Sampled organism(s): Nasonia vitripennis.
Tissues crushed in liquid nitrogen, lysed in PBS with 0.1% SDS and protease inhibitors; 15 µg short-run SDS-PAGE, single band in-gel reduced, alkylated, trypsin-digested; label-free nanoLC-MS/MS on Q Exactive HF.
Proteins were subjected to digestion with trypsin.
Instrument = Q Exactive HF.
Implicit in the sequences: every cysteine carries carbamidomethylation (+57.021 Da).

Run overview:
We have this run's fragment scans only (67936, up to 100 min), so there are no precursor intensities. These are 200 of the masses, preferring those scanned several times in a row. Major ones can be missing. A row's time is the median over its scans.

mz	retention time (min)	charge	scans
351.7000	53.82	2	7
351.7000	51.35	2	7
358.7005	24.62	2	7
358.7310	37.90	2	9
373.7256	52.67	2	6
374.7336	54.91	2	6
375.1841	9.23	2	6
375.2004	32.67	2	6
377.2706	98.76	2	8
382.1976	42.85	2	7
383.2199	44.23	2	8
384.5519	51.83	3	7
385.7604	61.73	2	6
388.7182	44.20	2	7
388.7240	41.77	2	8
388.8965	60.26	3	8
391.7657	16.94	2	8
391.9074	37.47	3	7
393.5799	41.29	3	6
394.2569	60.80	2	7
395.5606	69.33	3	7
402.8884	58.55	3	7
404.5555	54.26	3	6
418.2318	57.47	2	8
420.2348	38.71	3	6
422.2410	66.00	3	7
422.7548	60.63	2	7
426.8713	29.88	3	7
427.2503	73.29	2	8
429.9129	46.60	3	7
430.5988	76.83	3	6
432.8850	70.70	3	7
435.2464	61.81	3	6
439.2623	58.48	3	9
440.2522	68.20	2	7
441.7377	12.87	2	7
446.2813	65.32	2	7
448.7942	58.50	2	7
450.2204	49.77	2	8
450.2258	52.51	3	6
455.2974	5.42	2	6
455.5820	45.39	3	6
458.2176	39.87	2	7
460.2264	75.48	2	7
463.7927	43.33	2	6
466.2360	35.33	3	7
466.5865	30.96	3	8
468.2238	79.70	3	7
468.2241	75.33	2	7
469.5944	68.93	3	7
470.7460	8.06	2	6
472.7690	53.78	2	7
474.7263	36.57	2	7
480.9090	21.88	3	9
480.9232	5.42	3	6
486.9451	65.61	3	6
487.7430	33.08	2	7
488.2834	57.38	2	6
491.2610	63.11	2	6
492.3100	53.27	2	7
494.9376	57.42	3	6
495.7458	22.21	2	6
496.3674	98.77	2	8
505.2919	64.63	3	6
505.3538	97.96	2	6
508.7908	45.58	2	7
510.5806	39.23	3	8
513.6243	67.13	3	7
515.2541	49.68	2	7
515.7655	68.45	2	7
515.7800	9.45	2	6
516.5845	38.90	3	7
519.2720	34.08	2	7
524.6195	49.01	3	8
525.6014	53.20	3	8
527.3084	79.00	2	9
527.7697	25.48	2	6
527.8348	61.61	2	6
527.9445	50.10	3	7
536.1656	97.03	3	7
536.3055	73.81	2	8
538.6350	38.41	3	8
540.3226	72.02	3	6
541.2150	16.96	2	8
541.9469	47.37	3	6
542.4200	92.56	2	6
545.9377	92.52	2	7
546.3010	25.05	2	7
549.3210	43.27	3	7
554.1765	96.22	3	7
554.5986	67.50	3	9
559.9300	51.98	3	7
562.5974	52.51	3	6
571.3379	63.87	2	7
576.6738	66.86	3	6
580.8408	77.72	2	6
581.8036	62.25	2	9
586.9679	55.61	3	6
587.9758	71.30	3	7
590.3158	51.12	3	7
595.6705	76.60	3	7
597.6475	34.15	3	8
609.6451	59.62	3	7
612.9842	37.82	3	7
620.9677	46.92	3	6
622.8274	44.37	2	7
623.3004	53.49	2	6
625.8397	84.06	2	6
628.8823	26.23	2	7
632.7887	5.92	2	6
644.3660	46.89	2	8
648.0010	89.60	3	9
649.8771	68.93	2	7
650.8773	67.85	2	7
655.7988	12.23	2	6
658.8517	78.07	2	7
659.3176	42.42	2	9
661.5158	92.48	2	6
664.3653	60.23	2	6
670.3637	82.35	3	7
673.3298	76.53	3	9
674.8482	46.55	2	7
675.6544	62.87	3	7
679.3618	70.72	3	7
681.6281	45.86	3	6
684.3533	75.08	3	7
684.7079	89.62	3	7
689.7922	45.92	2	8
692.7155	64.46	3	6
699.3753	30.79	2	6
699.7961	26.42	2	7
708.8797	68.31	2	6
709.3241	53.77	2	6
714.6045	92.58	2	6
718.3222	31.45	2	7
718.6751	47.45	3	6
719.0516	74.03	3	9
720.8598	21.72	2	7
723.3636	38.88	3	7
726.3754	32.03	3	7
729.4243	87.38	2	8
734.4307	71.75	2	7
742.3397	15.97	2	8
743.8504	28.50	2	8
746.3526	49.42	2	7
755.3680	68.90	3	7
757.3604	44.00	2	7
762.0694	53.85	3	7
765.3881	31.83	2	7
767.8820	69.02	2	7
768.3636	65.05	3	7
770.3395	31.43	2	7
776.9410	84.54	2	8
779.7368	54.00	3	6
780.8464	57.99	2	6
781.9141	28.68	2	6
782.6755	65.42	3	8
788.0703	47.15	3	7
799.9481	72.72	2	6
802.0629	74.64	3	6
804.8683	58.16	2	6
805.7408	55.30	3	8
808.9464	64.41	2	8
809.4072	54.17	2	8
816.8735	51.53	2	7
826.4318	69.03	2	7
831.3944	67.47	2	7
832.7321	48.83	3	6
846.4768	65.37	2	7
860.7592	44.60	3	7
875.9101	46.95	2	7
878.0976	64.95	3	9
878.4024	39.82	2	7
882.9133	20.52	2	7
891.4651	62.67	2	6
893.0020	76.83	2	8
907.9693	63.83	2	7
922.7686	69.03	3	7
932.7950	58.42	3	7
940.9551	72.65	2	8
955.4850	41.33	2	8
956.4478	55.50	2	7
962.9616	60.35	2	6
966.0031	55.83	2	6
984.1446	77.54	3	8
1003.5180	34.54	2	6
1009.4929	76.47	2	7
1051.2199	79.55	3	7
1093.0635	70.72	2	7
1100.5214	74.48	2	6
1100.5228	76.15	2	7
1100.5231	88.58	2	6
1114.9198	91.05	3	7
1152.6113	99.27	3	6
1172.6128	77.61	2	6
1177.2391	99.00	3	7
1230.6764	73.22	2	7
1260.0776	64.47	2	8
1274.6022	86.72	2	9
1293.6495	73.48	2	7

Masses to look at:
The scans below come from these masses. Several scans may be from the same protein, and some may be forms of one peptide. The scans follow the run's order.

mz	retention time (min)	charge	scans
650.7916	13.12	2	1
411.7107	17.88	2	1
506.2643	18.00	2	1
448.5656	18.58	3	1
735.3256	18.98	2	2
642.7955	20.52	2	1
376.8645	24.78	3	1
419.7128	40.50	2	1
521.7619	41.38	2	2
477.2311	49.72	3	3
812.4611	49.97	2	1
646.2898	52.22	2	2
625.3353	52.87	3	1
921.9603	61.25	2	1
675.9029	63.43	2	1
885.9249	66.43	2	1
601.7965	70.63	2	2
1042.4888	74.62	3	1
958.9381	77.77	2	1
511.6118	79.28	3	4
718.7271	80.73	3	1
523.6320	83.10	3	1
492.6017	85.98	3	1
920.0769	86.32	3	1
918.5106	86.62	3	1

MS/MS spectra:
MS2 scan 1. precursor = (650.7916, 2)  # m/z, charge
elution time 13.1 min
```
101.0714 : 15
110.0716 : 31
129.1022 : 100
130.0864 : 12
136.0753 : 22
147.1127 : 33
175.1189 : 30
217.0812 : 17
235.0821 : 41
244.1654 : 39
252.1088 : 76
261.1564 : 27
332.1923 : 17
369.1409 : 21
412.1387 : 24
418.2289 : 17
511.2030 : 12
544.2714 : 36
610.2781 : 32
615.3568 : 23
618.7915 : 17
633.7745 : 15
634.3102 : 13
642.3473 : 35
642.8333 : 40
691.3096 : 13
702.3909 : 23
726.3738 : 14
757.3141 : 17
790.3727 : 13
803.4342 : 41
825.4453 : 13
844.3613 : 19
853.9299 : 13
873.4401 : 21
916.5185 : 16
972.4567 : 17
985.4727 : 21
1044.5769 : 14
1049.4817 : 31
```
Interpretation: NHCVVM(ox)PDANK, confident
What each peak is:
```
101.0714 : 15 = none
110.0716 : 31 = H immonium
129.1022 : 100 = y1-H2O
130.0864 : 12 = y1-NH3
136.0753 : 22 = none
147.1127 : 33 = y1
175.1189 : 30 = none
217.0812 : 17 = none
235.0821 : 41 = b2-NH3
244.1654 : 39 = none
252.1088 : 76 = b2
261.1564 : 27 = y2
332.1923 : 17 = y3
369.1409 : 21 = none
412.1387 : 24 = b3
418.2289 : 17 = none
511.2030 : 12 = b4
544.2714 : 36 = y5
610.2781 : 32 = b5
615.3568 : 23 = none
618.7915 : 17 = precursor-CH4SO++
633.7745 : 15 = none
634.3102 : 13 = none
642.3473 : 35 = none
642.8333 : 40 = none
691.3096 : 13 = y6
702.3909 : 23 = none
726.3738 : 14 = y7-CH4SO
757.3141 : 17 = b6
790.3727 : 13 = y7
803.4342 : 41 = none
825.4453 : 13 = y8-CH4SO
844.3613 : 19 = none
853.9299 : 13 = none
873.4401 : 21 = none
916.5185 : 16 = none
972.4567 : 17 = none
985.4727 : 21 = y9-CH4SO
1044.5769 : 14 = none
1049.4817 : 31 = y9
```

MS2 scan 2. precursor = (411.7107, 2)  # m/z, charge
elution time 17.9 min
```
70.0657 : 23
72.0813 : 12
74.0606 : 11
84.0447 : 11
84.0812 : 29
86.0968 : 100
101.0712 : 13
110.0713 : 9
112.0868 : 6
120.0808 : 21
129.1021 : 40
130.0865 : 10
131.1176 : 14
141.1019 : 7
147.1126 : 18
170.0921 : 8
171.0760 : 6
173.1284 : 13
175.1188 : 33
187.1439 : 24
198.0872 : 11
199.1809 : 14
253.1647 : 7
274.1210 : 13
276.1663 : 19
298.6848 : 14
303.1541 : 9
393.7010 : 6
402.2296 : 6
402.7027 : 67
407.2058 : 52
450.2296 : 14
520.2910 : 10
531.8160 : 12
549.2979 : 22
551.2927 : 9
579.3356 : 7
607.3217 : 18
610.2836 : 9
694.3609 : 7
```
Interpretation: QSSIMTR, confident
What each peak is:
```
70.0657 : 23 = none
72.0813 : 12 = none
74.0606 : 11 = T immonium
84.0447 : 11 = Q-NH3 immonium
84.0812 : 29 = none
86.0968 : 100 = L/I immonium
101.0712 : 13 = a1
110.0713 : 9 = none
112.0868 : 6 = R-NH3 immonium
120.0808 : 21 = none
129.1021 : 40 = none
130.0865 : 10 = none
131.1176 : 14 = none
141.1019 : 7 = none
147.1126 : 18 = none
170.0921 : 8 = none
171.0760 : 6 = none
173.1284 : 13 = none
175.1188 : 33 = y1
187.1439 : 24 = none
198.0872 : 11 = b2-H2O
199.1809 : 14 = none
253.1647 : 7 = none
274.1210 : 13 = none
276.1663 : 19 = y2
298.6848 : 14 = none
303.1541 : 9 = none
393.7010 : 6 = none
402.2296 : 6 = none
402.7027 : 67 = precursor-H2O++
407.2058 : 52 = y3
450.2296 : 14 = none
520.2910 : 10 = y4
531.8160 : 12 = none
549.2979 : 22 = none
551.2927 : 9 = none
579.3356 : 7 = none
607.3217 : 18 = y5
610.2836 : 9 = none
694.3609 : 7 = y6
```

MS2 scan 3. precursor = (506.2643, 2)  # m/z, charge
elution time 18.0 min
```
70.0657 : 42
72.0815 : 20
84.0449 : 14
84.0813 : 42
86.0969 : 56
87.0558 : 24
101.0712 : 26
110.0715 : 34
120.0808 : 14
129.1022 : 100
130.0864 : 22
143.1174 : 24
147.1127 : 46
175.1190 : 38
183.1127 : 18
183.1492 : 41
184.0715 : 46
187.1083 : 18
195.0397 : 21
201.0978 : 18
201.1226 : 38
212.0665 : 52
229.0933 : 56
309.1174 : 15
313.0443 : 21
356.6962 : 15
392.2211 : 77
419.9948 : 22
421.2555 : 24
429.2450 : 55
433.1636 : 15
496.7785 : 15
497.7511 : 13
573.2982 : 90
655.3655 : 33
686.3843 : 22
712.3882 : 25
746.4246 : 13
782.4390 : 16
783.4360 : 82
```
Interpretation: NNPIGSPGAGK, confident
What each peak is:
```
70.0657 : 42 = P immonium
72.0815 : 20 = none
84.0449 : 14 = none
84.0813 : 42 = K-NH3 immonium
86.0969 : 56 = L/I immonium
87.0558 : 24 = a1
101.0712 : 26 = none
110.0715 : 34 = none
120.0808 : 14 = none
129.1022 : 100 = y1-H2O
130.0864 : 22 = y1-NH3
143.1174 : 24 = none
147.1127 : 46 = y1
175.1190 : 38 = none
183.1127 : 18 = none
183.1492 : 41 = none
184.0715 : 46 = none
187.1083 : 18 = y2-NH3
195.0397 : 21 = none
201.0978 : 18 = a2
201.1226 : 38 = none
212.0665 : 52 = b2-NH3
229.0933 : 56 = b2
309.1174 : 15 = b3-NH3
313.0443 : 21 = none
356.6962 : 15 = none
392.2211 : 77 = y9++
419.9948 : 22 = none
421.2555 : 24 = none
429.2450 : 55 = y5
433.1636 : 15 = none
496.7785 : 15 = none
497.7511 : 13 = precursor-NH3++
573.2982 : 90 = y7
655.3655 : 33 = none
686.3843 : 22 = y8
712.3882 : 25 = none
746.4246 : 13 = none
782.4390 : 16 = none
783.4360 : 82 = y9
```

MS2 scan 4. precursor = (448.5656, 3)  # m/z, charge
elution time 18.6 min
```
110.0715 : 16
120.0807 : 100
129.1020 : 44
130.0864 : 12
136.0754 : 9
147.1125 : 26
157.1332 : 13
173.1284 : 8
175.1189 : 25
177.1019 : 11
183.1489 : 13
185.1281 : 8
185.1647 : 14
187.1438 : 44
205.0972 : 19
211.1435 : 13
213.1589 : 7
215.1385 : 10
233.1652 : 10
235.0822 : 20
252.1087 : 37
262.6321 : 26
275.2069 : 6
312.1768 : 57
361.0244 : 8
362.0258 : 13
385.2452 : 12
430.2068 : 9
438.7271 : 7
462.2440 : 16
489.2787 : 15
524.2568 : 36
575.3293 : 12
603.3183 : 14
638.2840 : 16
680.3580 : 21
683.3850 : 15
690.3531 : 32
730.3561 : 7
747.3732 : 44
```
Interpretation: NHPLLSGTPDHR, confident
What each peak is:
```
110.0715 : 16 = H immonium
120.0807 : 100 = none
129.1020 : 44 = none
130.0864 : 12 = none
136.0754 : 9 = none
147.1125 : 26 = none
157.1332 : 13 = none
173.1284 : 8 = none
175.1189 : 25 = y1
177.1019 : 11 = none
183.1489 : 13 = none
185.1281 : 8 = none
185.1647 : 14 = none
187.1438 : 44 = none
205.0972 : 19 = none
211.1435 : 13 = none
213.1589 : 7 = none
215.1385 : 10 = none
233.1652 : 10 = none
235.0822 : 20 = b2-NH3
252.1087 : 37 = b2
262.6321 : 26 = y4++
275.2069 : 6 = none
312.1768 : 57 = y2
361.0244 : 8 = none
362.0258 : 13 = none
385.2452 : 12 = none
430.2068 : 9 = none
438.7271 : 7 = none
462.2440 : 16 = b4
489.2787 : 15 = none
524.2568 : 36 = y4
575.3293 : 12 = b5
603.3183 : 14 = none
638.2840 : 16 = none
680.3580 : 21 = none
683.3850 : 15 = none
690.3531 : 32 = none
730.3561 : 7 = none
747.3732 : 44 = none
```

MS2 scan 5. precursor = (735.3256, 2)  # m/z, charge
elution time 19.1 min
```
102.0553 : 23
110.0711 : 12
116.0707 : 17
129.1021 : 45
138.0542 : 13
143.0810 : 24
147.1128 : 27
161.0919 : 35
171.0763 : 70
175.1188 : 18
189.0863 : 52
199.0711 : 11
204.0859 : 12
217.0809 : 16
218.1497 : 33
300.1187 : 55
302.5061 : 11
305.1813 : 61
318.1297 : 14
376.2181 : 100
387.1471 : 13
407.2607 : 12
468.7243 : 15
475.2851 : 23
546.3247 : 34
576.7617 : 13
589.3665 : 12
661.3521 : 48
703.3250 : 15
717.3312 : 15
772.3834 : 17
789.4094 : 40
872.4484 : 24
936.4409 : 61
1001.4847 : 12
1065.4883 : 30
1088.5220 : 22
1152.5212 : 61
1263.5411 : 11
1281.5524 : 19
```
Interpretation: STESEM(ox)QDAVASAK, confident
What each peak is:
```
102.0553 : 23 = E immonium
110.0711 : 12 = none
116.0707 : 17 = none
129.1021 : 45 = y1-H2O
138.0542 : 13 = none
143.0810 : 24 = none
147.1128 : 27 = y1
161.0919 : 35 = a2
171.0763 : 70 = b2-H2O
175.1188 : 18 = none
189.0863 : 52 = b2
199.0711 : 11 = internal-ES-H2O
204.0859 : 12 = none
217.0809 : 16 = internal-ES
218.1497 : 33 = y2
300.1187 : 55 = b3-H2O
302.5061 : 11 = none
305.1813 : 61 = y3
318.1297 : 14 = b3
376.2181 : 100 = y4
387.1471 : 13 = b4-H2O
407.2607 : 12 = none
468.7243 : 15 = y9++
475.2851 : 23 = y5
546.3247 : 34 = y6
576.7617 : 13 = y11++
589.3665 : 12 = none
661.3521 : 48 = y7
703.3250 : 15 = precursor-CH4SO++
717.3312 : 15 = none
772.3834 : 17 = y8-NH3
789.4094 : 40 = y8
872.4484 : 24 = y9-CH4SO
936.4409 : 61 = y9
1001.4847 : 12 = y10-CH4SO
1065.4883 : 30 = y10
1088.5220 : 22 = y11-CH4SO
1152.5212 : 61 = y11
1263.5411 : 11 = y12-H2O
1281.5524 : 19 = y12
```

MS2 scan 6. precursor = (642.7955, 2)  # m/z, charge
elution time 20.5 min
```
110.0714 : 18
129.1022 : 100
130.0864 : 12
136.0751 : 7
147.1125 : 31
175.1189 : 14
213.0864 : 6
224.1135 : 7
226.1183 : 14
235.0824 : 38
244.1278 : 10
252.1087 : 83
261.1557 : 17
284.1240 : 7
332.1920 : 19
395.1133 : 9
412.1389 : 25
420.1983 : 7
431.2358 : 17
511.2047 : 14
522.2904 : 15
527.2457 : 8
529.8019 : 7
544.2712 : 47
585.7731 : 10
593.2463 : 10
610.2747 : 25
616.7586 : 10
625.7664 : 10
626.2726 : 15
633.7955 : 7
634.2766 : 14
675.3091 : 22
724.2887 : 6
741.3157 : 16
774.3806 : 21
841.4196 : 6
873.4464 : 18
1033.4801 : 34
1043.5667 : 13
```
Compared with scan 1, the neutral mass is about 15.99 Da lighter. The peaks in common include scan 1's b2, b3, b4, b5, y1, y2, y3 and y5. Moved by the same mass: scan 1's b6 to 741.3157, y6 to 675.3091, y7 to 774.3806, y9 to 1033.4801.
Interpretation: NHCVVMPDANK, confident
What each peak is:
```
110.0714 : 18 = H immonium
129.1022 : 100 = y1-H2O
130.0864 : 12 = y1-NH3
136.0751 : 7 = none
147.1125 : 31 = y1
175.1189 : 14 = none
213.0864 : 6 = internal-PD
224.1135 : 7 = a2
226.1183 : 14 = none
235.0824 : 38 = b2-NH3
244.1278 : 10 = y2-NH3
252.1087 : 83 = b2
261.1557 : 17 = y2
284.1240 : 7 = internal-PDA
332.1920 : 19 = y3
395.1133 : 9 = b3-NH3
412.1389 : 25 = b3
420.1983 : 7 = none
431.2358 : 17 = none
511.2047 : 14 = b4
522.2904 : 15 = none
527.2457 : 8 = y5-NH3
529.8019 : 7 = none
544.2712 : 47 = y5
585.7731 : 10 = y10++
593.2463 : 10 = b5-NH3
610.2747 : 25 = b5
616.7586 : 10 = none
625.7664 : 10 = none
626.2726 : 15 = none
633.7955 : 7 = none
634.2766 : 14 = precursor-NH3++
675.3091 : 22 = y6
724.2887 : 6 = b6-NH3
741.3157 : 16 = b6
774.3806 : 21 = y7
841.4196 : 6 = none
873.4464 : 18 = y8
1033.4801 : 34 = y9
1043.5667 : 13 = none
```

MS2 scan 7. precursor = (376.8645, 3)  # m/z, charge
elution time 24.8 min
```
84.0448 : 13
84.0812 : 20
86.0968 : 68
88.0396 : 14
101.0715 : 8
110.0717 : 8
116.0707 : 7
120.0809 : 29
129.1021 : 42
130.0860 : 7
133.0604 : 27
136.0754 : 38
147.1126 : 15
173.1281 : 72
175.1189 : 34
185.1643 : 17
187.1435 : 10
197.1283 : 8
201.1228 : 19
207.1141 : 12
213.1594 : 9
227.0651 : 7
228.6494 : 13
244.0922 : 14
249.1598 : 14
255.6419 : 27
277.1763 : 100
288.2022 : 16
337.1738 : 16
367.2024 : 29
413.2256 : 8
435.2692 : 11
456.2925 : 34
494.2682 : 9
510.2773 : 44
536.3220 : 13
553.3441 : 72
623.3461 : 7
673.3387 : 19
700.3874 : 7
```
Interpretation: DQVIYPHTR, confident
What each peak is:
```
84.0448 : 13 = Q-NH3 immonium
84.0812 : 20 = none
86.0968 : 68 = L/I immonium
88.0396 : 14 = a1
101.0715 : 8 = Q immonium
110.0717 : 8 = H immonium
116.0707 : 7 = none
120.0809 : 29 = none
129.1021 : 42 = none
130.0860 : 7 = none
133.0604 : 27 = none
136.0754 : 38 = Y immonium
147.1126 : 15 = none
173.1281 : 72 = none
175.1189 : 34 = y1
185.1643 : 17 = none
187.1435 : 10 = none
197.1283 : 8 = none
201.1228 : 19 = none
207.1141 : 12 = y3++
213.1594 : 9 = none
227.0651 : 7 = b2-NH3
228.6494 : 13 = none
244.0922 : 14 = b2
249.1598 : 14 = none
255.6419 : 27 = y4++
277.1763 : 100 = none
288.2022 : 16 = none
337.1738 : 16 = y5++
367.2024 : 29 = none
413.2256 : 8 = y3
435.2692 : 11 = none
456.2925 : 34 = none
494.2682 : 9 = none
510.2773 : 44 = y4
536.3220 : 13 = none
553.3441 : 72 = none
623.3461 : 7 = none
673.3387 : 19 = y5
700.3874 : 7 = none
```

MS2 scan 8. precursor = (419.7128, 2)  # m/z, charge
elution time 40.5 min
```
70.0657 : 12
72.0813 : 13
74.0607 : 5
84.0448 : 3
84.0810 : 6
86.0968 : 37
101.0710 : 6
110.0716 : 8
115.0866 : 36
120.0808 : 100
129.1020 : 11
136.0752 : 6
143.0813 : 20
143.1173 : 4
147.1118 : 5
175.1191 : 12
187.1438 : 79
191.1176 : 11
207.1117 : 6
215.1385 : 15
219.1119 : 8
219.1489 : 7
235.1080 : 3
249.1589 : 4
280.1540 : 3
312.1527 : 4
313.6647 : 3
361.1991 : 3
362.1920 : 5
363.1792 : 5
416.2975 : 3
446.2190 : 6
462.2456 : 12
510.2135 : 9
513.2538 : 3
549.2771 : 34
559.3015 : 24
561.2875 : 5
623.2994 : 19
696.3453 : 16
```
Interpretation: AAFSTWR, confident
What each peak is:
```
70.0657 : 12 = none
72.0813 : 13 = none
74.0607 : 5 = T immonium
84.0448 : 3 = none
84.0810 : 6 = none
86.0968 : 37 = none
101.0710 : 6 = none
110.0716 : 8 = none
115.0866 : 36 = a2
120.0808 : 100 = F immonium
129.1020 : 11 = none
136.0752 : 6 = none
143.0813 : 20 = b2
143.1173 : 4 = none
147.1118 : 5 = none
175.1191 : 12 = y1
187.1438 : 79 = none
191.1176 : 11 = internal-AF-CO
207.1117 : 6 = internal-FS-CO
215.1385 : 15 = none
219.1119 : 8 = internal-AF
219.1489 : 7 = none
235.1080 : 3 = internal-FS
249.1589 : 4 = none
280.1540 : 3 = none
312.1527 : 4 = none
313.6647 : 3 = none
361.1991 : 3 = y2
362.1920 : 5 = none
363.1792 : 5 = none
416.2975 : 3 = none
446.2190 : 6 = none
462.2456 : 12 = y3
510.2135 : 9 = none
513.2538 : 3 = none
549.2771 : 34 = y4
559.3015 : 24 = none
561.2875 : 5 = none
623.2994 : 19 = none
696.3453 : 16 = y5
```

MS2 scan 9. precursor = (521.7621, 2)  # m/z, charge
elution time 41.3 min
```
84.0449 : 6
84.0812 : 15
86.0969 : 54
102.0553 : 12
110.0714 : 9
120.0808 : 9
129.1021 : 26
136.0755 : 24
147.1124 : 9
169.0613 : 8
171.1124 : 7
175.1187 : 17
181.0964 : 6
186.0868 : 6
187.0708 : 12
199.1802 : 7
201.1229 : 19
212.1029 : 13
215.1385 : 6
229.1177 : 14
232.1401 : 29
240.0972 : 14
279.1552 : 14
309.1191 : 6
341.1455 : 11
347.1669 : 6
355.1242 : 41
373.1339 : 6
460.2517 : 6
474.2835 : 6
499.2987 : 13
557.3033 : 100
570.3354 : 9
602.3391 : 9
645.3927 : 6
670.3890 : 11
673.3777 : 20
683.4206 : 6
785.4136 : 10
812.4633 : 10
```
Interpretation: EGADLPLDGR, confident
What each peak is:
```
84.0449 : 6 = E-H2O immonium
84.0812 : 15 = none
86.0969 : 54 = L/I immonium
102.0553 : 12 = a1
110.0714 : 9 = none
120.0808 : 9 = none
129.1021 : 26 = none
136.0755 : 24 = none
147.1124 : 9 = none
169.0613 : 8 = b2-H2O
171.1124 : 7 = none
175.1187 : 17 = y1
181.0964 : 6 = none
186.0868 : 6 = none
187.0708 : 12 = b2
199.1802 : 7 = none
201.1229 : 19 = none
212.1029 : 13 = none
215.1385 : 6 = none
229.1177 : 14 = none
232.1401 : 29 = y2
240.0972 : 14 = b3-H2O
279.1552 : 14 = y5++
309.1191 : 6 = none
341.1455 : 11 = none
347.1669 : 6 = y3
355.1242 : 41 = b4-H2O
373.1339 : 6 = b4
460.2517 : 6 = y4
474.2835 : 6 = none
499.2987 : 13 = none
557.3033 : 100 = y5
570.3354 : 9 = none
602.3391 : 9 = none
645.3927 : 6 = none
670.3890 : 11 = y6
673.3777 : 20 = none
683.4206 : 6 = none
785.4136 : 10 = y7
812.4633 : 10 = none
```
Probably co-isolated: VEELAPNLR (2+, m/z 520.79): b2 229.1177, y4 499.2987, y5 570.3354, y6 683.4206, y7 812.4633

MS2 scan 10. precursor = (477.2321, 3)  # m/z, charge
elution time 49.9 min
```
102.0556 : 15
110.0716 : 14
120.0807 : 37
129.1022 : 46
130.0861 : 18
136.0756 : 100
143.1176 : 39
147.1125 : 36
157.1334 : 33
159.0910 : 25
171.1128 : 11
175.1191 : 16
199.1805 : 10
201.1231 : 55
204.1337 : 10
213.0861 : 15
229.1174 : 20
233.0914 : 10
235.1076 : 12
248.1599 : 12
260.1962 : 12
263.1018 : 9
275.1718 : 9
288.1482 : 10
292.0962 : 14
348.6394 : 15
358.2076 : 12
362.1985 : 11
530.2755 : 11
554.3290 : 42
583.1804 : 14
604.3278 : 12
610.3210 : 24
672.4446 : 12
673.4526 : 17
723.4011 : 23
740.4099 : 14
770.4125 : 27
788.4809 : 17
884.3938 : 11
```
Interpretation: AVDFICDHPDIK, probable
What each peak is:
```
102.0556 : 15 = none
110.0716 : 14 = H immonium
120.0807 : 37 = F immonium
129.1022 : 46 = y1-H2O
130.0861 : 18 = y1-NH3
136.0756 : 100 = none
143.1176 : 39 = a2
147.1125 : 36 = y1
157.1334 : 33 = none
159.0910 : 25 = none
171.1128 : 11 = b2
175.1191 : 16 = none
199.1805 : 10 = none
201.1231 : 55 = none
204.1337 : 10 = none
213.0861 : 15 = none
229.1174 : 20 = none
233.0914 : 10 = none
235.1076 : 12 = none
248.1599 : 12 = none
260.1962 : 12 = y2
263.1018 : 9 = none
275.1718 : 9 = none
288.1482 : 10 = none
292.0962 : 14 = none
348.6394 : 15 = none
358.2076 : 12 = none
362.1985 : 11 = none
530.2755 : 11 = none
554.3290 : 42 = none
583.1804 : 14 = none
604.3278 : 12 = none
610.3210 : 24 = none
672.4446 : 12 = none
673.4526 : 17 = none
723.4011 : 23 = none
740.4099 : 14 = none
770.4125 : 27 = none
788.4809 : 17 = none
884.3938 : 11 = y7
```

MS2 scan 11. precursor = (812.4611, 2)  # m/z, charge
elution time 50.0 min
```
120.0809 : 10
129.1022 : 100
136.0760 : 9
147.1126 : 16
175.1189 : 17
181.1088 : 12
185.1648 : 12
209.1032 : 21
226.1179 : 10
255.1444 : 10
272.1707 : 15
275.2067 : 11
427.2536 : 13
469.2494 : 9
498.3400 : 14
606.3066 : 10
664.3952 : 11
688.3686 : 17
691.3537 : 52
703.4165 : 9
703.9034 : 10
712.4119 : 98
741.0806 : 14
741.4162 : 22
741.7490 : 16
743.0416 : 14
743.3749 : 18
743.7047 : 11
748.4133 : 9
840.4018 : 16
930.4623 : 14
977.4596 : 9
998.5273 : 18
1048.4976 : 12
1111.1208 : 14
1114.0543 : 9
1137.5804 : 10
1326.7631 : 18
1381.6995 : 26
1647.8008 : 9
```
Interpretation: AGAPPGLLNIIHGQHK as its M+1 isotope, probable
What each peak is:
```
120.0809 : 10 = none
129.1022 : 100 = y1-H2O
136.0760 : 9 = none
147.1126 : 16 = y1
175.1189 : 17 = none
181.1088 : 12 = none
185.1648 : 12 = none
209.1032 : 21 = none
226.1179 : 10 = internal-GAP
255.1444 : 10 = none
272.1707 : 15 = none
275.2067 : 11 = none
427.2536 : 13 = none
469.2494 : 9 = y4
498.3400 : 14 = none
606.3066 : 10 = y5
664.3952 : 11 = none
688.3686 : 17 = none
691.3537 : 52 = none
703.4165 : 9 = none
703.9034 : 10 = y13-NH3++
712.4119 : 98 = y13++
741.0806 : 14 = none
741.4162 : 22 = none
741.7490 : 16 = none
743.0416 : 14 = none
743.3749 : 18 = none
743.7047 : 11 = none
748.4133 : 9 = none
840.4018 : 16 = none
930.4623 : 14 = none
977.4596 : 9 = none
998.5273 : 18 = none
1048.4976 : 12 = none
1111.1208 : 14 = none
1114.0543 : 9 = none
1137.5804 : 10 = none
1326.7631 : 18 = y12
1381.6995 : 26 = none
1647.8008 : 9 = none
```

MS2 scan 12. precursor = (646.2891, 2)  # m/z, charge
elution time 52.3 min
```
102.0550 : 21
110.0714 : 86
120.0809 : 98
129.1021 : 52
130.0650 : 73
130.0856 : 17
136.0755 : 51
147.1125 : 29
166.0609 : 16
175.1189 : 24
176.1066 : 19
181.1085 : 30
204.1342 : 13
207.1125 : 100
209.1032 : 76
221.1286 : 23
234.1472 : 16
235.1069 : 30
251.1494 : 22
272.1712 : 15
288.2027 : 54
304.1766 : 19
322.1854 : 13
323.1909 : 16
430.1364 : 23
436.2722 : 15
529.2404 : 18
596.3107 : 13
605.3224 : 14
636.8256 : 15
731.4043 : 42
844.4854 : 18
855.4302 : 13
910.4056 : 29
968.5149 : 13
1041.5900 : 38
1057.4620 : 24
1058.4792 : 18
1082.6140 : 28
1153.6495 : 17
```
Interpretation: SFFGDSHFYGK, probable
What each peak is:
```
102.0550 : 21 = none
110.0714 : 86 = H immonium
120.0809 : 98 = F immonium
129.1021 : 52 = y1-H2O
130.0650 : 73 = none
130.0856 : 17 = y1-NH3
136.0755 : 51 = Y immonium
147.1125 : 29 = y1
166.0609 : 16 = none
175.1189 : 24 = none
176.1066 : 19 = none
181.1085 : 30 = none
204.1342 : 13 = y2
207.1125 : 100 = a2
209.1032 : 76 = none
221.1286 : 23 = none
234.1472 : 16 = none
235.1069 : 30 = b2
251.1494 : 22 = none
272.1712 : 15 = none
288.2027 : 54 = none
304.1766 : 19 = none
322.1854 : 13 = none
323.1909 : 16 = none
430.1364 : 23 = none
436.2722 : 15 = none
529.2404 : 18 = y9++
596.3107 : 13 = none
605.3224 : 14 = none
636.8256 : 15 = none
731.4043 : 42 = none
844.4854 : 18 = none
855.4302 : 13 = none
910.4056 : 29 = y8
968.5149 : 13 = none
1041.5900 : 38 = none
1057.4620 : 24 = none
1058.4792 : 18 = none
1082.6140 : 28 = none
1153.6495 : 17 = none
```

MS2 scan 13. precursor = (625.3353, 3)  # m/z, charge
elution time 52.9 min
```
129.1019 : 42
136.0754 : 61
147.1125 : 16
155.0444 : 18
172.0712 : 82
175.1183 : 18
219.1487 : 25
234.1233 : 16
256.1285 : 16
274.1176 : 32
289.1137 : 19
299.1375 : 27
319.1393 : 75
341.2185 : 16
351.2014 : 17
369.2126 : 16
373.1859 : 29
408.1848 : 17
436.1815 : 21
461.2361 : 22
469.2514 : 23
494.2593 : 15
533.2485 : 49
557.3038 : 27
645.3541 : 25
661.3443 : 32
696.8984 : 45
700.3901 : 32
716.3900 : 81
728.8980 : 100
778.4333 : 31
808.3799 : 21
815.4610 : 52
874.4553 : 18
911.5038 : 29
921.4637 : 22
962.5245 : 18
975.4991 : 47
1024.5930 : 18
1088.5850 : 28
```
Interpretation: GNFVGPTIITNVKPNM(ox)R, confident
What each peak is:
```
129.1019 : 42 = none
136.0754 : 61 = none
147.1125 : 16 = none
155.0444 : 18 = b2-NH3
172.0712 : 82 = b2
175.1183 : 18 = y1
219.1487 : 25 = none
234.1233 : 16 = none
256.1285 : 16 = internal-GPT
274.1176 : 32 = none
289.1137 : 19 = none
299.1375 : 27 = none
319.1393 : 75 = b3
341.2185 : 16 = none
351.2014 : 17 = none
369.2126 : 16 = internal-GPTI
373.1859 : 29 = none
408.1848 : 17 = none
436.1815 : 21 = none
461.2361 : 22 = none
469.2514 : 23 = y4-CH4SO
494.2593 : 15 = none
533.2485 : 49 = y4
557.3038 : 27 = none
645.3541 : 25 = none
661.3443 : 32 = y5
696.8984 : 45 = y13-CH4SO++
700.3901 : 32 = y12++
716.3900 : 81 = none
728.8980 : 100 = y13++
778.4333 : 31 = y14++
808.3799 : 21 = none
815.4610 : 52 = none
874.4553 : 18 = y7
911.5038 : 29 = y8-CH4SO
921.4637 : 22 = none
962.5245 : 18 = none
975.4991 : 47 = y8
1024.5930 : 18 = y9-CH4SO
1088.5850 : 28 = y9
```

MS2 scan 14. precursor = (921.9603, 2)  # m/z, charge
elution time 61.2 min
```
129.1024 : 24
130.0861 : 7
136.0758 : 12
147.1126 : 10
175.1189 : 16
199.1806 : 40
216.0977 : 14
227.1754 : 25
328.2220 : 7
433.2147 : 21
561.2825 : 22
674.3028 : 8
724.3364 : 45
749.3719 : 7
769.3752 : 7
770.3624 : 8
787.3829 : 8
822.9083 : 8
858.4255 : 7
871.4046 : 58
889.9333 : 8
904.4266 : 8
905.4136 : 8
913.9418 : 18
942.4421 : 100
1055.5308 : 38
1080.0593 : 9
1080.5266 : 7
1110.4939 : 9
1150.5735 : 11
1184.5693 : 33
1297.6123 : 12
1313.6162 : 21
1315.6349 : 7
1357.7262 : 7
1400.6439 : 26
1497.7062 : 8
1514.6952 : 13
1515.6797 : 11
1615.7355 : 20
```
Interpretation: LITNSEEIAFYQGNSR as its M+1 isotope, confident
What each peak is:
```
129.1024 : 24 = none
130.0861 : 7 = none
136.0758 : 12 = Y immonium
147.1126 : 10 = none
175.1189 : 16 = y1
199.1806 : 40 = a2
216.0977 : 14 = internal-TN
227.1754 : 25 = b2
328.2220 : 7 = b3
433.2147 : 21 = y4
561.2825 : 22 = none
674.3028 : 8 = none
724.3364 : 45 = y6
749.3719 : 7 = none
769.3752 : 7 = b7-H2O
770.3624 : 8 = b7-NH3
787.3829 : 8 = b7
822.9083 : 8 = none
858.4255 : 7 = none
871.4046 : 58 = y7
889.9333 : 8 = none
904.4266 : 8 = none
905.4136 : 8 = none
913.9418 : 18 = none
942.4421 : 100 = y8
1055.5308 : 38 = y9
1080.0593 : 9 = none
1080.5266 : 7 = none
1110.4939 : 9 = none
1150.5735 : 11 = none
1184.5693 : 33 = y10
1297.6123 : 12 = none
1313.6162 : 21 = y11
1315.6349 : 7 = none
1357.7262 : 7 = none
1400.6439 : 26 = y12
1497.7062 : 8 = none
1514.6952 : 13 = y13
1515.6797 : 11 = none
1615.7355 : 20 = y14
```

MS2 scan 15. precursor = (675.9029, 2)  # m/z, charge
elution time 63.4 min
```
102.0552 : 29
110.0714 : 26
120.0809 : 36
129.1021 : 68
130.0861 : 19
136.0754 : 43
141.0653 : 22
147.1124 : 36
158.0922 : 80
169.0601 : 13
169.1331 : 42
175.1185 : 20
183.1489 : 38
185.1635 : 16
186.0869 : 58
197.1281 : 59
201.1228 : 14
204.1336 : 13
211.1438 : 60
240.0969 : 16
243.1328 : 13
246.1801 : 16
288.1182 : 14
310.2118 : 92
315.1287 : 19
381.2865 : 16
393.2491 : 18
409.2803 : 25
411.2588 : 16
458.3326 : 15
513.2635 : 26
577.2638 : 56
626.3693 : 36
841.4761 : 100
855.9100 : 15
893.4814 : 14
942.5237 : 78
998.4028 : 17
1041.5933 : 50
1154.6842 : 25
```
Interpretation: VPLVTPNGDVLVK, confident
What each peak is:
```
102.0552 : 29 = none
110.0714 : 26 = none
120.0809 : 36 = none
129.1021 : 68 = y1-H2O
130.0861 : 19 = y1-NH3
136.0754 : 43 = none
141.0653 : 22 = none
147.1124 : 36 = y1
158.0922 : 80 = none
169.0601 : 13 = none
169.1331 : 42 = a2
175.1185 : 20 = none
183.1489 : 38 = internal-PL-CO
185.1635 : 16 = none
186.0869 : 58 = none
197.1281 : 59 = b2
201.1228 : 14 = internal-VT
204.1336 : 13 = none
211.1438 : 60 = internal-PL
240.0969 : 16 = none
243.1328 : 13 = none
246.1801 : 16 = y2
288.1182 : 14 = none
310.2118 : 92 = b3
315.1287 : 19 = none
381.2865 : 16 = a4
393.2491 : 18 = none
409.2803 : 25 = b4
411.2588 : 16 = internal-PLVT
458.3326 : 15 = y4
513.2635 : 26 = none
577.2638 : 56 = none
626.3693 : 36 = y12++
841.4761 : 100 = y8
855.9100 : 15 = none
893.4814 : 14 = none
942.5237 : 78 = y9
998.4028 : 17 = none
1041.5933 : 50 = y10
1154.6842 : 25 = y11
```

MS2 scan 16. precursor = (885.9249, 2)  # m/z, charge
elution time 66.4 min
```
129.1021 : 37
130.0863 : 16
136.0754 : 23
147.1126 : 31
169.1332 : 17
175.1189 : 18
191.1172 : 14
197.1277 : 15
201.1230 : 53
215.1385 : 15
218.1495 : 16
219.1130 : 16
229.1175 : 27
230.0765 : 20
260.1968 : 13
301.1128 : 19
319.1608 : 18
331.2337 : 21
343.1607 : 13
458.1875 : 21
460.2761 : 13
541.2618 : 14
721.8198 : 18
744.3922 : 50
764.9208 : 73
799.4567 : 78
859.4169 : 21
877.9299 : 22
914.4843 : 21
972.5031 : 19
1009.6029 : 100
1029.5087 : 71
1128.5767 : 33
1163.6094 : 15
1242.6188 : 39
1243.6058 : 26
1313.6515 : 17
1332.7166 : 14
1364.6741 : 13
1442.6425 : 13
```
Interpretation: DLNDANVDDPELEAIK, confident
What each peak is:
```
129.1021 : 37 = y1-H2O
130.0863 : 16 = y1-NH3
136.0754 : 23 = none
147.1126 : 31 = y1
169.1332 : 17 = none
175.1189 : 18 = none
191.1172 : 14 = none
197.1277 : 15 = none
201.1230 : 53 = a2
215.1385 : 15 = none
218.1495 : 16 = none
219.1130 : 16 = none
229.1175 : 27 = b2
230.0765 : 20 = internal-ND
260.1968 : 13 = y2
301.1128 : 19 = internal-NDA
319.1608 : 18 = none
331.2337 : 21 = y3
343.1607 : 13 = b3
458.1875 : 21 = b4
460.2761 : 13 = y4
541.2618 : 14 = none
721.8198 : 18 = none
744.3922 : 50 = none
764.9208 : 73 = none
799.4567 : 78 = y7
859.4169 : 21 = none
877.9299 : 22 = none
914.4843 : 21 = y8
972.5031 : 19 = none
1009.6029 : 100 = none
1029.5087 : 71 = y9
1128.5767 : 33 = y10
1163.6094 : 15 = none
1242.6188 : 39 = y11
1243.6058 : 26 = none
1313.6515 : 17 = y12
1332.7166 : 14 = none
1364.6741 : 13 = none
1442.6425 : 13 = none
```

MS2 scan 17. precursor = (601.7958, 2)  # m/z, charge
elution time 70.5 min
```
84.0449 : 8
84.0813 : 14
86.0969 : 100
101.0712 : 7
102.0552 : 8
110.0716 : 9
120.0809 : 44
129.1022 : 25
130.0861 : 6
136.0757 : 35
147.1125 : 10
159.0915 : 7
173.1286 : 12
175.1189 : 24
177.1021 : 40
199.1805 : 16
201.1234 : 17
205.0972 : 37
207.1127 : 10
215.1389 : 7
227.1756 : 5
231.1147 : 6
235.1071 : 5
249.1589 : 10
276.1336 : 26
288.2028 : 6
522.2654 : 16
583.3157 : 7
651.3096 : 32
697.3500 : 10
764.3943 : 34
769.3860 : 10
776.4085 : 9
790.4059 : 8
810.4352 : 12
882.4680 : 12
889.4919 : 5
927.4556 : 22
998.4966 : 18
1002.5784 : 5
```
Interpretation: GFAYIEFAER, confident
What each peak is:
```
84.0449 : 8 = E-H2O immonium
84.0813 : 14 = none
86.0969 : 100 = L/I immonium
101.0712 : 7 = none
102.0552 : 8 = E immonium
110.0716 : 9 = none
120.0809 : 44 = F immonium
129.1022 : 25 = none
130.0861 : 6 = none
136.0757 : 35 = Y immonium
147.1125 : 10 = none
159.0915 : 7 = none
173.1286 : 12 = none
175.1189 : 24 = y1
177.1021 : 40 = a2
199.1805 : 16 = none
201.1234 : 17 = none
205.0972 : 37 = b2
207.1127 : 10 = internal-AY-CO
215.1389 : 7 = none
227.1756 : 5 = none
231.1147 : 6 = none
235.1071 : 5 = internal-AY
249.1589 : 10 = none
276.1336 : 26 = b3
288.2028 : 6 = none
522.2654 : 16 = y4
583.3157 : 7 = none
651.3096 : 32 = y5
697.3500 : 10 = none
764.3943 : 34 = y6
769.3860 : 10 = none
776.4085 : 9 = none
790.4059 : 8 = none
810.4352 : 12 = none
882.4680 : 12 = none
889.4919 : 5 = none
927.4556 : 22 = y7
998.4966 : 18 = y8
1002.5784 : 5 = none
```

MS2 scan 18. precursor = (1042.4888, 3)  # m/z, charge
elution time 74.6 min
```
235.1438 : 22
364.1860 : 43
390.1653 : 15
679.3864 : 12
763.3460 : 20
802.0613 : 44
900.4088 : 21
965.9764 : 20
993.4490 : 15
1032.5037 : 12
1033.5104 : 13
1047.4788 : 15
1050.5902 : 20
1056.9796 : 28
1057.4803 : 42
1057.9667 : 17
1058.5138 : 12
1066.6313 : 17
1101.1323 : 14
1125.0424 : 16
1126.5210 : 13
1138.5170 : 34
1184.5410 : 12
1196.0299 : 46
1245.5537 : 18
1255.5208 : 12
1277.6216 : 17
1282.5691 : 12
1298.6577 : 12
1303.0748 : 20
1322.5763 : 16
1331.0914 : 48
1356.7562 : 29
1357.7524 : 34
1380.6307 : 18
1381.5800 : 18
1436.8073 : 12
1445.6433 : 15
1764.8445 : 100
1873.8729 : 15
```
Interpretation: SIYVGNVDYGATAEELEQHFHGCGSINR as its M+2 isotope, probable
What each peak is:
```
235.1438 : 22 = none
364.1860 : 43 = b3
390.1653 : 15 = none
679.3864 : 12 = none
763.3460 : 20 = y7
802.0613 : 44 = none
900.4088 : 21 = y8
965.9764 : 20 = none
993.4490 : 15 = none
1032.5037 : 12 = none
1033.5104 : 13 = none
1047.4788 : 15 = y9
1050.5902 : 20 = none
1056.9796 : 28 = y19++
1057.4803 : 42 = y19++ isotope
1057.9667 : 17 = none
1058.5138 : 12 = none
1066.6313 : 17 = none
1101.1323 : 14 = none
1125.0424 : 16 = none
1126.5210 : 13 = none
1138.5170 : 34 = y20++
1184.5410 : 12 = y10
1196.0299 : 46 = y21++
1245.5537 : 18 = y22++
1255.5208 : 12 = none
1277.6216 : 17 = none
1282.5691 : 12 = none
1298.6577 : 12 = none
1303.0748 : 20 = none
1322.5763 : 16 = y24-NH3++
1331.0914 : 48 = y24++
1356.7562 : 29 = none
1357.7524 : 34 = none
1380.6307 : 18 = y25++
1381.5800 : 18 = none
1436.8073 : 12 = none
1445.6433 : 15 = none
1764.8445 : 100 = none
1873.8729 : 15 = none
```

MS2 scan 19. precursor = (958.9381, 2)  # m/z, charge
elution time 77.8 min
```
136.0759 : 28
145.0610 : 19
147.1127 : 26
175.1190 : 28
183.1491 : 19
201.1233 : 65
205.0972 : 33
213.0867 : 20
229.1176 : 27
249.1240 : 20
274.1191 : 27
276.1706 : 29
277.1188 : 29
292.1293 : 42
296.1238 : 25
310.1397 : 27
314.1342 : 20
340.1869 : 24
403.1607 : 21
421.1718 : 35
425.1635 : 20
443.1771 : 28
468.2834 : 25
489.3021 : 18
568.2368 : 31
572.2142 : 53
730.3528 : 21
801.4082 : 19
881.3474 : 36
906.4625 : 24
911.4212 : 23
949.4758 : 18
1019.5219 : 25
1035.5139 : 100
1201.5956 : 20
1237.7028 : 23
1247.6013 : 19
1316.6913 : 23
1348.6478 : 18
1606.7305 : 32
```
Interpretation: GSFEFKPIEPDTEEFGS as its M+1 isotope, confident
What each peak is:
```
136.0759 : 28 = none
145.0610 : 19 = b2
147.1127 : 26 = none
175.1190 : 28 = none
183.1491 : 19 = none
201.1233 : 65 = none
205.0972 : 33 = none
213.0867 : 20 = none
229.1176 : 27 = none
249.1240 : 20 = none
274.1191 : 27 = b3-H2O
276.1706 : 29 = none
277.1188 : 29 = none
292.1293 : 42 = b3
296.1238 : 25 = internal-PDT-H2O
310.1397 : 27 = y3
314.1342 : 20 = internal-PDT
340.1869 : 24 = internal-PIE
403.1607 : 21 = b4-H2O
421.1718 : 35 = b4
425.1635 : 20 = none
443.1771 : 28 = internal-EPDT
468.2834 : 25 = internal-KPIE
489.3021 : 18 = none
568.2368 : 31 = b5
572.2142 : 53 = none
730.3528 : 21 = none
801.4082 : 19 = none
881.3474 : 36 = y8
906.4625 : 24 = b8
911.4212 : 23 = none
949.4758 : 18 = none
1019.5219 : 25 = none
1035.5139 : 100 = b9
1201.5956 : 20 = none
1237.7028 : 23 = none
1247.6013 : 19 = b11
1316.6913 : 23 = none
1348.6478 : 18 = b12
1606.7305 : 32 = b14
```

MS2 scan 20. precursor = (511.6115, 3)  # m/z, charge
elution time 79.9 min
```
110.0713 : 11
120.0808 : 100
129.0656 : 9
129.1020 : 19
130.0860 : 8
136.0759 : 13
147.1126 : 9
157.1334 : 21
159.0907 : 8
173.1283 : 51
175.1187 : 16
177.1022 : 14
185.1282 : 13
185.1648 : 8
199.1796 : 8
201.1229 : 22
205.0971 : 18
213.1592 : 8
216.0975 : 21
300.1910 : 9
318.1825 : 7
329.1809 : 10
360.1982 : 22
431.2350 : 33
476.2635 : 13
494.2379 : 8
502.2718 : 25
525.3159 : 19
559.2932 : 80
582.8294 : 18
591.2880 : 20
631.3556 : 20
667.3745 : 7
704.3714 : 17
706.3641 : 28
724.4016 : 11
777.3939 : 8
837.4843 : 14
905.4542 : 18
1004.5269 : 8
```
Interpretation: SISQIVGAAFGAAGQR, confident
What each peak is:
```
110.0713 : 11 = none
120.0808 : 100 = F immonium
129.0656 : 9 = internal-GA
129.1020 : 19 = none
130.0860 : 8 = none
136.0759 : 13 = none
147.1126 : 9 = none
157.1334 : 21 = none
159.0907 : 8 = none
173.1283 : 51 = a2
175.1187 : 16 = y1
177.1022 : 14 = internal-FG-CO
185.1282 : 13 = none
185.1648 : 8 = internal-IV-CO
199.1796 : 8 = none
201.1229 : 22 = b2
205.0971 : 18 = internal-FG
213.1592 : 8 = internal-IV
216.0975 : 21 = internal-SQ
300.1910 : 9 = none
318.1825 : 7 = none
329.1809 : 10 = internal-ISQ
360.1982 : 22 = y3
431.2350 : 33 = y4
476.2635 : 13 = none
494.2379 : 8 = none
502.2718 : 25 = y5
525.3159 : 19 = none
559.2932 : 80 = y6
582.8294 : 18 = none
591.2880 : 20 = none
631.3556 : 20 = none
667.3745 : 7 = b7-H2O
704.3714 : 17 = none
706.3641 : 28 = y7
724.4016 : 11 = none
777.3939 : 8 = y8
837.4843 : 14 = none
905.4542 : 18 = y10
1004.5269 : 8 = y11
```

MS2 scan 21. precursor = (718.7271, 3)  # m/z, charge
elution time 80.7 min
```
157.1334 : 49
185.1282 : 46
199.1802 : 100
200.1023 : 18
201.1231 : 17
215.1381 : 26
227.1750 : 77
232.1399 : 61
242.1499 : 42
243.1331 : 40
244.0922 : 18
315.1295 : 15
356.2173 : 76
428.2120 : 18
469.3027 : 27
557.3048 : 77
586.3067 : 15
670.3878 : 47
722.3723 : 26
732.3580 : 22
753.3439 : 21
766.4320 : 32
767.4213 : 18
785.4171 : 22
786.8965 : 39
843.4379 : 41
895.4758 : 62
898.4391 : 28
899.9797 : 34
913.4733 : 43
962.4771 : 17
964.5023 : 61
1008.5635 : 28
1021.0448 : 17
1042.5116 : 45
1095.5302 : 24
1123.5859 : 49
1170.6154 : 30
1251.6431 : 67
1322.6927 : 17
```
Against scan 9, this peptide measures about 1111.65 Da heavier. The peaks in common include scan 9's y2, y5, y6 and y7.
Interpretation: ILELIESSVKEGADLPLDGR, confident
What each peak is:
```
157.1334 : 49 = none
185.1282 : 46 = none
199.1802 : 100 = a2
200.1023 : 18 = none
201.1231 : 17 = none
215.1381 : 26 = internal-LE-CO
227.1750 : 77 = b2
232.1399 : 61 = y2
242.1499 : 42 = none
243.1331 : 40 = internal-LE
244.0922 : 18 = internal-GAD
315.1295 : 15 = none
356.2173 : 76 = b3
428.2120 : 18 = none
469.3027 : 27 = b4
557.3048 : 77 = y5
586.3067 : 15 = none
670.3878 : 47 = y6
722.3723 : 26 = y14++
732.3580 : 22 = none
753.3439 : 21 = none
766.4320 : 32 = none
767.4213 : 18 = none
785.4171 : 22 = y7
786.8965 : 39 = y15++
843.4379 : 41 = y16++
895.4758 : 62 = none
898.4391 : 28 = none
899.9797 : 34 = y17++
913.4733 : 43 = y9
962.4771 : 17 = none
964.5023 : 61 = y18++
1008.5635 : 28 = none
1021.0448 : 17 = y19++
1042.5116 : 45 = y10
1095.5302 : 24 = none
1123.5859 : 49 = none
1170.6154 : 30 = y11
1251.6431 : 67 = none
1322.6927 : 17 = none
```

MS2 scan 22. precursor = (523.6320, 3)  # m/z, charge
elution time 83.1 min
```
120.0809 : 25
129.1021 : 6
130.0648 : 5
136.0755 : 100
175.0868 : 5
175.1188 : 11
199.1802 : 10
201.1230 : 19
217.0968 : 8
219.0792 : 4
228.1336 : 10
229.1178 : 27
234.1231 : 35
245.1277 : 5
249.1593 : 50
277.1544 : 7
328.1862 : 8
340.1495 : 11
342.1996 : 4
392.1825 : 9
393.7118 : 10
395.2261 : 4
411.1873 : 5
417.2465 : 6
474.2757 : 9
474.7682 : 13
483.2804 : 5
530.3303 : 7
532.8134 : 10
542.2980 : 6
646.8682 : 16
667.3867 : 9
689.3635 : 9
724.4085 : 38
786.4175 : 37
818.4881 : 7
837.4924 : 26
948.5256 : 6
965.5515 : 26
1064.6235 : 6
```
Interpretation: YLDLVQLGHLLER, confident
What each peak is:
```
120.0809 : 25 = none
129.1021 : 6 = none
130.0648 : 5 = none
136.0755 : 100 = Y immonium
175.0868 : 5 = none
175.1188 : 11 = y1
199.1802 : 10 = none
201.1230 : 19 = internal-LD-CO
217.0968 : 8 = none
219.0792 : 4 = none
228.1336 : 10 = internal-VQ
229.1178 : 27 = internal-LD
234.1231 : 35 = none
245.1277 : 5 = none
249.1593 : 50 = a2
277.1544 : 7 = b2
328.1862 : 8 = internal-DLV
340.1495 : 11 = none
342.1996 : 4 = internal-LDL
392.1825 : 9 = b3
393.7118 : 10 = none
395.2261 : 4 = none
411.1873 : 5 = none
417.2465 : 6 = y3
474.2757 : 9 = y8-H2O++
474.7682 : 13 = y8-NH3++
483.2804 : 5 = y8++
530.3303 : 7 = y4
532.8134 : 10 = y9++
542.2980 : 6 = none
646.8682 : 16 = y11++
667.3867 : 9 = y5
689.3635 : 9 = none
724.4085 : 38 = y6
786.4175 : 37 = none
818.4881 : 7 = none
837.4924 : 26 = y7
948.5256 : 6 = y8-NH3
965.5515 : 26 = y8
1064.6235 : 6 = y9
```
Probably co-isolated: NFPFFTFK (2+, m/z 524.27): y3 395.2261, y4 542.2980, y5 689.3635, y6 786.4175

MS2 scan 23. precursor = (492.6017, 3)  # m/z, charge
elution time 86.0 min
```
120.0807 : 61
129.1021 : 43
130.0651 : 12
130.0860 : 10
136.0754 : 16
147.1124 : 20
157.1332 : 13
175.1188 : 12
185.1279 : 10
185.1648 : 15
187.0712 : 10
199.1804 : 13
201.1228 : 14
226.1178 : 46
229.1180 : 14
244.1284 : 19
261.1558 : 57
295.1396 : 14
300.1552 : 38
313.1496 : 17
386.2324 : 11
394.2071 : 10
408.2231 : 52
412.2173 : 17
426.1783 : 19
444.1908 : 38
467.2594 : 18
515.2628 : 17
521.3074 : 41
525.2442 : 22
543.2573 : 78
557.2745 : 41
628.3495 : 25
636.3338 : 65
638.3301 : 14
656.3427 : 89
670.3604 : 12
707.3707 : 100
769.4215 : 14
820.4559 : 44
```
Interpretation: VPGASMILADLFNK, confident
What each peak is:
```
120.0807 : 61 = F immonium
129.1021 : 43 = y1-H2O
130.0651 : 12 = none
130.0860 : 10 = y1-NH3
136.0754 : 16 = none
147.1124 : 20 = y1
157.1332 : 13 = internal-LA-CO
175.1188 : 12 = none
185.1279 : 10 = internal-LA
185.1648 : 15 = none
187.0712 : 10 = internal-AD
199.1804 : 13 = none
201.1228 : 14 = internal-DL-CO
226.1178 : 46 = internal-PGA
229.1180 : 14 = internal-DL
244.1284 : 19 = y2-NH3
261.1558 : 57 = y2
295.1396 : 14 = none
300.1552 : 38 = internal-LAD
313.1496 : 17 = internal-PGAS
386.2324 : 11 = none
394.2071 : 10 = b5-H2O
408.2231 : 52 = y3
412.2173 : 17 = b5
426.1783 : 19 = none
444.1908 : 38 = internal-PGASM
467.2594 : 18 = none
515.2628 : 17 = a6
521.3074 : 41 = y4
525.2442 : 22 = b6-H2O
543.2573 : 78 = b6
557.2745 : 41 = internal-PGASMI
628.3495 : 25 = a7
636.3338 : 65 = y5
638.3301 : 14 = b7-H2O
656.3427 : 89 = b7
670.3604 : 12 = none
707.3707 : 100 = y6
769.4215 : 14 = b8
820.4559 : 44 = y7
```

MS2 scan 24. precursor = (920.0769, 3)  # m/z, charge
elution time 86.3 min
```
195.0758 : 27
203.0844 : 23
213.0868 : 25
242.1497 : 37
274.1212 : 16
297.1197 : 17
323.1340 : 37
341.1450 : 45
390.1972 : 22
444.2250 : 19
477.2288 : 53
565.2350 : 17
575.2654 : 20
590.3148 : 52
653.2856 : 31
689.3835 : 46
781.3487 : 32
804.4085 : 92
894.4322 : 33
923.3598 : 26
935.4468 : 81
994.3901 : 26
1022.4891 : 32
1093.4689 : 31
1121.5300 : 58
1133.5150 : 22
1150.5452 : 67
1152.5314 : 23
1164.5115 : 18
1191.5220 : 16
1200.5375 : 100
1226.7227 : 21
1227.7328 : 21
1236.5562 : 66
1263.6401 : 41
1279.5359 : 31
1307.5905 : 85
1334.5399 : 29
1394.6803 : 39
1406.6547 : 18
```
Interpretation: ETQPGSEGHGWDAVADWMDVLSGGEK, probable
What each peak is:
```
195.0758 : 27 = none
203.0844 : 23 = none
213.0868 : 25 = b2-H2O
242.1497 : 37 = internal-AVA
274.1212 : 16 = none
297.1197 : 17 = none
323.1340 : 37 = none
341.1450 : 45 = b3-H2O
390.1972 : 22 = y4
444.2250 : 19 = none
477.2288 : 53 = y5
565.2350 : 17 = internal-PGSEGH
575.2654 : 20 = none
590.3148 : 52 = y6
653.2856 : 31 = none
689.3835 : 46 = y7
781.3487 : 32 = none
804.4085 : 92 = y8
894.4322 : 33 = none
923.3598 : 26 = none
935.4468 : 81 = y9
994.3901 : 26 = none
1022.4891 : 32 = none
1093.4689 : 31 = none
1121.5300 : 58 = y10
1133.5150 : 22 = none
1150.5452 : 67 = none
1152.5314 : 23 = none
1164.5115 : 18 = none
1191.5220 : 16 = y23-H2O++
1200.5375 : 100 = y23++
1226.7227 : 21 = none
1227.7328 : 21 = none
1236.5562 : 66 = y11
1263.6401 : 41 = none
1279.5359 : 31 = none
1307.5905 : 85 = y12
1334.5399 : 29 = b13-H2O
1394.6803 : 39 = none
1406.6547 : 18 = y13
```
Probably co-isolated: AMLQMIQQLQSDFER (2+, m/z 919.45): b2 203.0844, b4 444.2250, b5 575.2654, y5 653.2856, y6 781.3487, y7 894.4322, y8 1022.4891, y9 1150.5452, y11 1394.6803

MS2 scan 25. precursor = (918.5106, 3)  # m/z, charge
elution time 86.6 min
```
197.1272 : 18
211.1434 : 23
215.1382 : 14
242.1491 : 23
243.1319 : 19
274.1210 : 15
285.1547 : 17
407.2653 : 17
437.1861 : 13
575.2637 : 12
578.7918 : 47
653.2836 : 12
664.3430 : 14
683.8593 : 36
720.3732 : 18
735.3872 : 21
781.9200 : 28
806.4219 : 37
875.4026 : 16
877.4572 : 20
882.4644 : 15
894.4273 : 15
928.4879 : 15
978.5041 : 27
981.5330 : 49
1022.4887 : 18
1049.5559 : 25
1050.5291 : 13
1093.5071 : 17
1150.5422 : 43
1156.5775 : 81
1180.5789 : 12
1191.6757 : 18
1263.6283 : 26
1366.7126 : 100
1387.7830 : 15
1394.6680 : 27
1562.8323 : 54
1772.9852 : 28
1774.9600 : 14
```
Interpretation: IEAGQVGINVPIPVPLPMFSFTGNKK, probable
What each peak is:
```
197.1272 : 18 = internal-VP
211.1434 : 23 = internal-PI
215.1382 : 14 = a2
242.1491 : 23 = none
243.1319 : 19 = b2
274.1210 : 15 = none
285.1547 : 17 = internal-GQV
407.2653 : 17 = internal-VPIP
437.1861 : 13 = none
575.2637 : 12 = none
578.7918 : 47 = y10++
653.2836 : 12 = none
664.3430 : 14 = none
683.8593 : 36 = y12++
720.3732 : 18 = none
735.3872 : 21 = none
781.9200 : 28 = y14++
806.4219 : 37 = none
875.4026 : 16 = none
877.4572 : 20 = none
882.4644 : 15 = b9
894.4273 : 15 = none
928.4879 : 15 = y8
978.5041 : 27 = none
981.5330 : 49 = b10
1022.4887 : 18 = none
1049.5559 : 25 = none
1050.5291 : 13 = none
1093.5071 : 17 = none
1150.5422 : 43 = none
1156.5775 : 81 = y10
1180.5789 : 12 = none
1191.6757 : 18 = b12
1263.6283 : 26 = none
1366.7126 : 100 = y12
1387.7830 : 15 = b14
1394.6680 : 27 = none
1562.8323 : 54 = y14
1772.9852 : 28 = none
1774.9600 : 14 = none
```
Probably co-isolated: AMLQMIQQLQSDFER (2+, m/z 919.45): b5 575.2637, y5 653.2836, y7 894.4273, y8 1022.4887, y9 1150.5422, y10 1263.6283, y11 1394.6680

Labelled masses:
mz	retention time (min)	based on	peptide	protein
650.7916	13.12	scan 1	NHCVVM(ox)PDANK	Probable methylmalonate-semialdehyde/malonate-semialdehyde dehydrogenase [acylating], mitochondrial (A0A7M7T9Z3)
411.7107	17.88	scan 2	QSSIMTR	Probable methylmalonate-semialdehyde/malonate-semialdehyde dehydrogenase [acylating], mitochondrial (A0A7M7T9Z3)
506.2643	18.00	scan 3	NNPIGSPGAGK	ATP-binding cassette sub-family D member 3 (A0A7M7QAV7)
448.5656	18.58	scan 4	NHPLLSGTPDHR	ATP-binding cassette sub-family D member 3 (A0A7M7QAV7)
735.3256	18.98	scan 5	STESEM(ox)QDAVASAK	Probable methylmalonate-semialdehyde/malonate-semialdehyde dehydrogenase [acylating], mitochondrial (A0A7M7T9Z3)
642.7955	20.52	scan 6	NHCVVMPDANK	Probable methylmalonate-semialdehyde/malonate-semialdehyde dehydrogenase [acylating], mitochondrial (A0A7M7T9Z3)
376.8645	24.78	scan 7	DQVIYPHTR	ATP-binding cassette sub-family D member 3 (A0A7M7QAV7)
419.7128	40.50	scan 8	AAFSTWR	Probable methylmalonate-semialdehyde/malonate-semialdehyde dehydrogenase [acylating], mitochondrial (A0A7M7T9Z3)
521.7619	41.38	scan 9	EGADLPLDGR	Probable methylmalonate-semialdehyde/malonate-semialdehyde dehydrogenase [acylating], mitochondrial (A0A7M7T9Z3)
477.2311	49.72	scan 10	AVDFICDHPDIK	Probable methylmalonate-semialdehyde/malonate-semialdehyde dehydrogenase [acylating], mitochondrial (A0A7M7T9Z3)
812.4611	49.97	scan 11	AGAPPGLLNIIHGQHK as its M+1 isotope	Probable methylmalonate-semialdehyde/malonate-semialdehyde dehydrogenase [acylating], mitochondrial (A0A7M7T9Z3)
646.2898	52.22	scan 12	SFFGDSHFYGK	Probable methylmalonate-semialdehyde/malonate-semialdehyde dehydrogenase [acylating], mitochondrial (A0A7M7T9Z3)
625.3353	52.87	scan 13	GNFVGPTIITNVKPNM(ox)R	Probable methylmalonate-semialdehyde/malonate-semialdehyde dehydrogenase [acylating], mitochondrial (A0A7M7T9Z3)
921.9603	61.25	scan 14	LITNSEEIAFYQGNSR as its M+1 isotope	ATP-binding cassette sub-family D member 3 (A0A7M7QAV7)
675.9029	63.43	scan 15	VPLVTPNGDVLVK	ATP-binding cassette sub-family D member 3 (A0A7M7QAV7)
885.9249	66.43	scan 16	DLNDANVDDPELEAIK	RRM domain-containing protein (A0A7M7QKT0)
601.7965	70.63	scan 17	GFAYIEFAER	RRM domain-containing protein (A0A7M7QKT0)
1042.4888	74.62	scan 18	SIYVGNVDYGATAEELEQHFHGCGSINR as its M+2 isotope	RRM domain-containing protein (A0A7M7QKT0)
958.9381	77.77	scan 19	GSFEFKPIEPDTEEFGS as its M+1 isotope	ATP-binding cassette sub-family D member 3 (A0A7M7QAV7)
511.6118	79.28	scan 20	SISQIVGAAFGAAGQR	Probable methylmalonate-semialdehyde/malonate-semialdehyde dehydrogenase [acylating], mitochondrial (A0A7M7T9Z3)
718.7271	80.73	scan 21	ILELIESSVKEGADLPLDGR	Probable methylmalonate-semialdehyde/malonate-semialdehyde dehydrogenase [acylating], mitochondrial (A0A7M7T9Z3)
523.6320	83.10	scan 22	YLDLVQLGHLLER	ATP-binding cassette sub-family D member 3 (A0A7M7QAV7)
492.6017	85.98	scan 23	VPGASMILADLFNK	Probable methylmalonate-semialdehyde/malonate-semialdehyde dehydrogenase [acylating], mitochondrial (A0A7M7T9Z3)
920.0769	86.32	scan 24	ETQPGSEGHGWDAVADWMDVLSGGEK	ATP-binding cassette sub-family D member 3 (A0A7M7QAV7)
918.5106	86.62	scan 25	IEAGQVGINVPIPVPLPMFSFTGNKK	Probable methylmalonate-semialdehyde/malonate-semialdehyde dehydrogenase [acylating], mitochondrial (A0A7M7T9Z3)

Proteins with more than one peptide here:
- Scans 1, 2, 5, 6, 8, 9, 10, 11, 12, 13, 20, 21, 23 and 25: 13 peptides of Probable methylmalonate-semialdehyde/malonate-semialdehyde dehydrogenase [acylating], mitochondrial (A0A7M7T9Z3). These scans cover residues 86-113, 226-267, 300-310, 313-328, 379-398, 408-424 and 476-512 of its 546 residues.
- Scans 3, 4, 7, 14, 15, 19, 22 and 24: 8 peptides of ATP-binding cassette sub-family D member 3 (A0A7M7QAV7). These scans cover residues 280-295, 349-360, 423-433, 446-458, 522-530, 547-585 and 652-668 of its 668 residues.
- Scans 16, 17 and 18: 3 peptides of RRM domain-containing protein (A0A7M7QKT0). These scans cover residues 36-51, 101-128 and 142-151 of its 229 residues.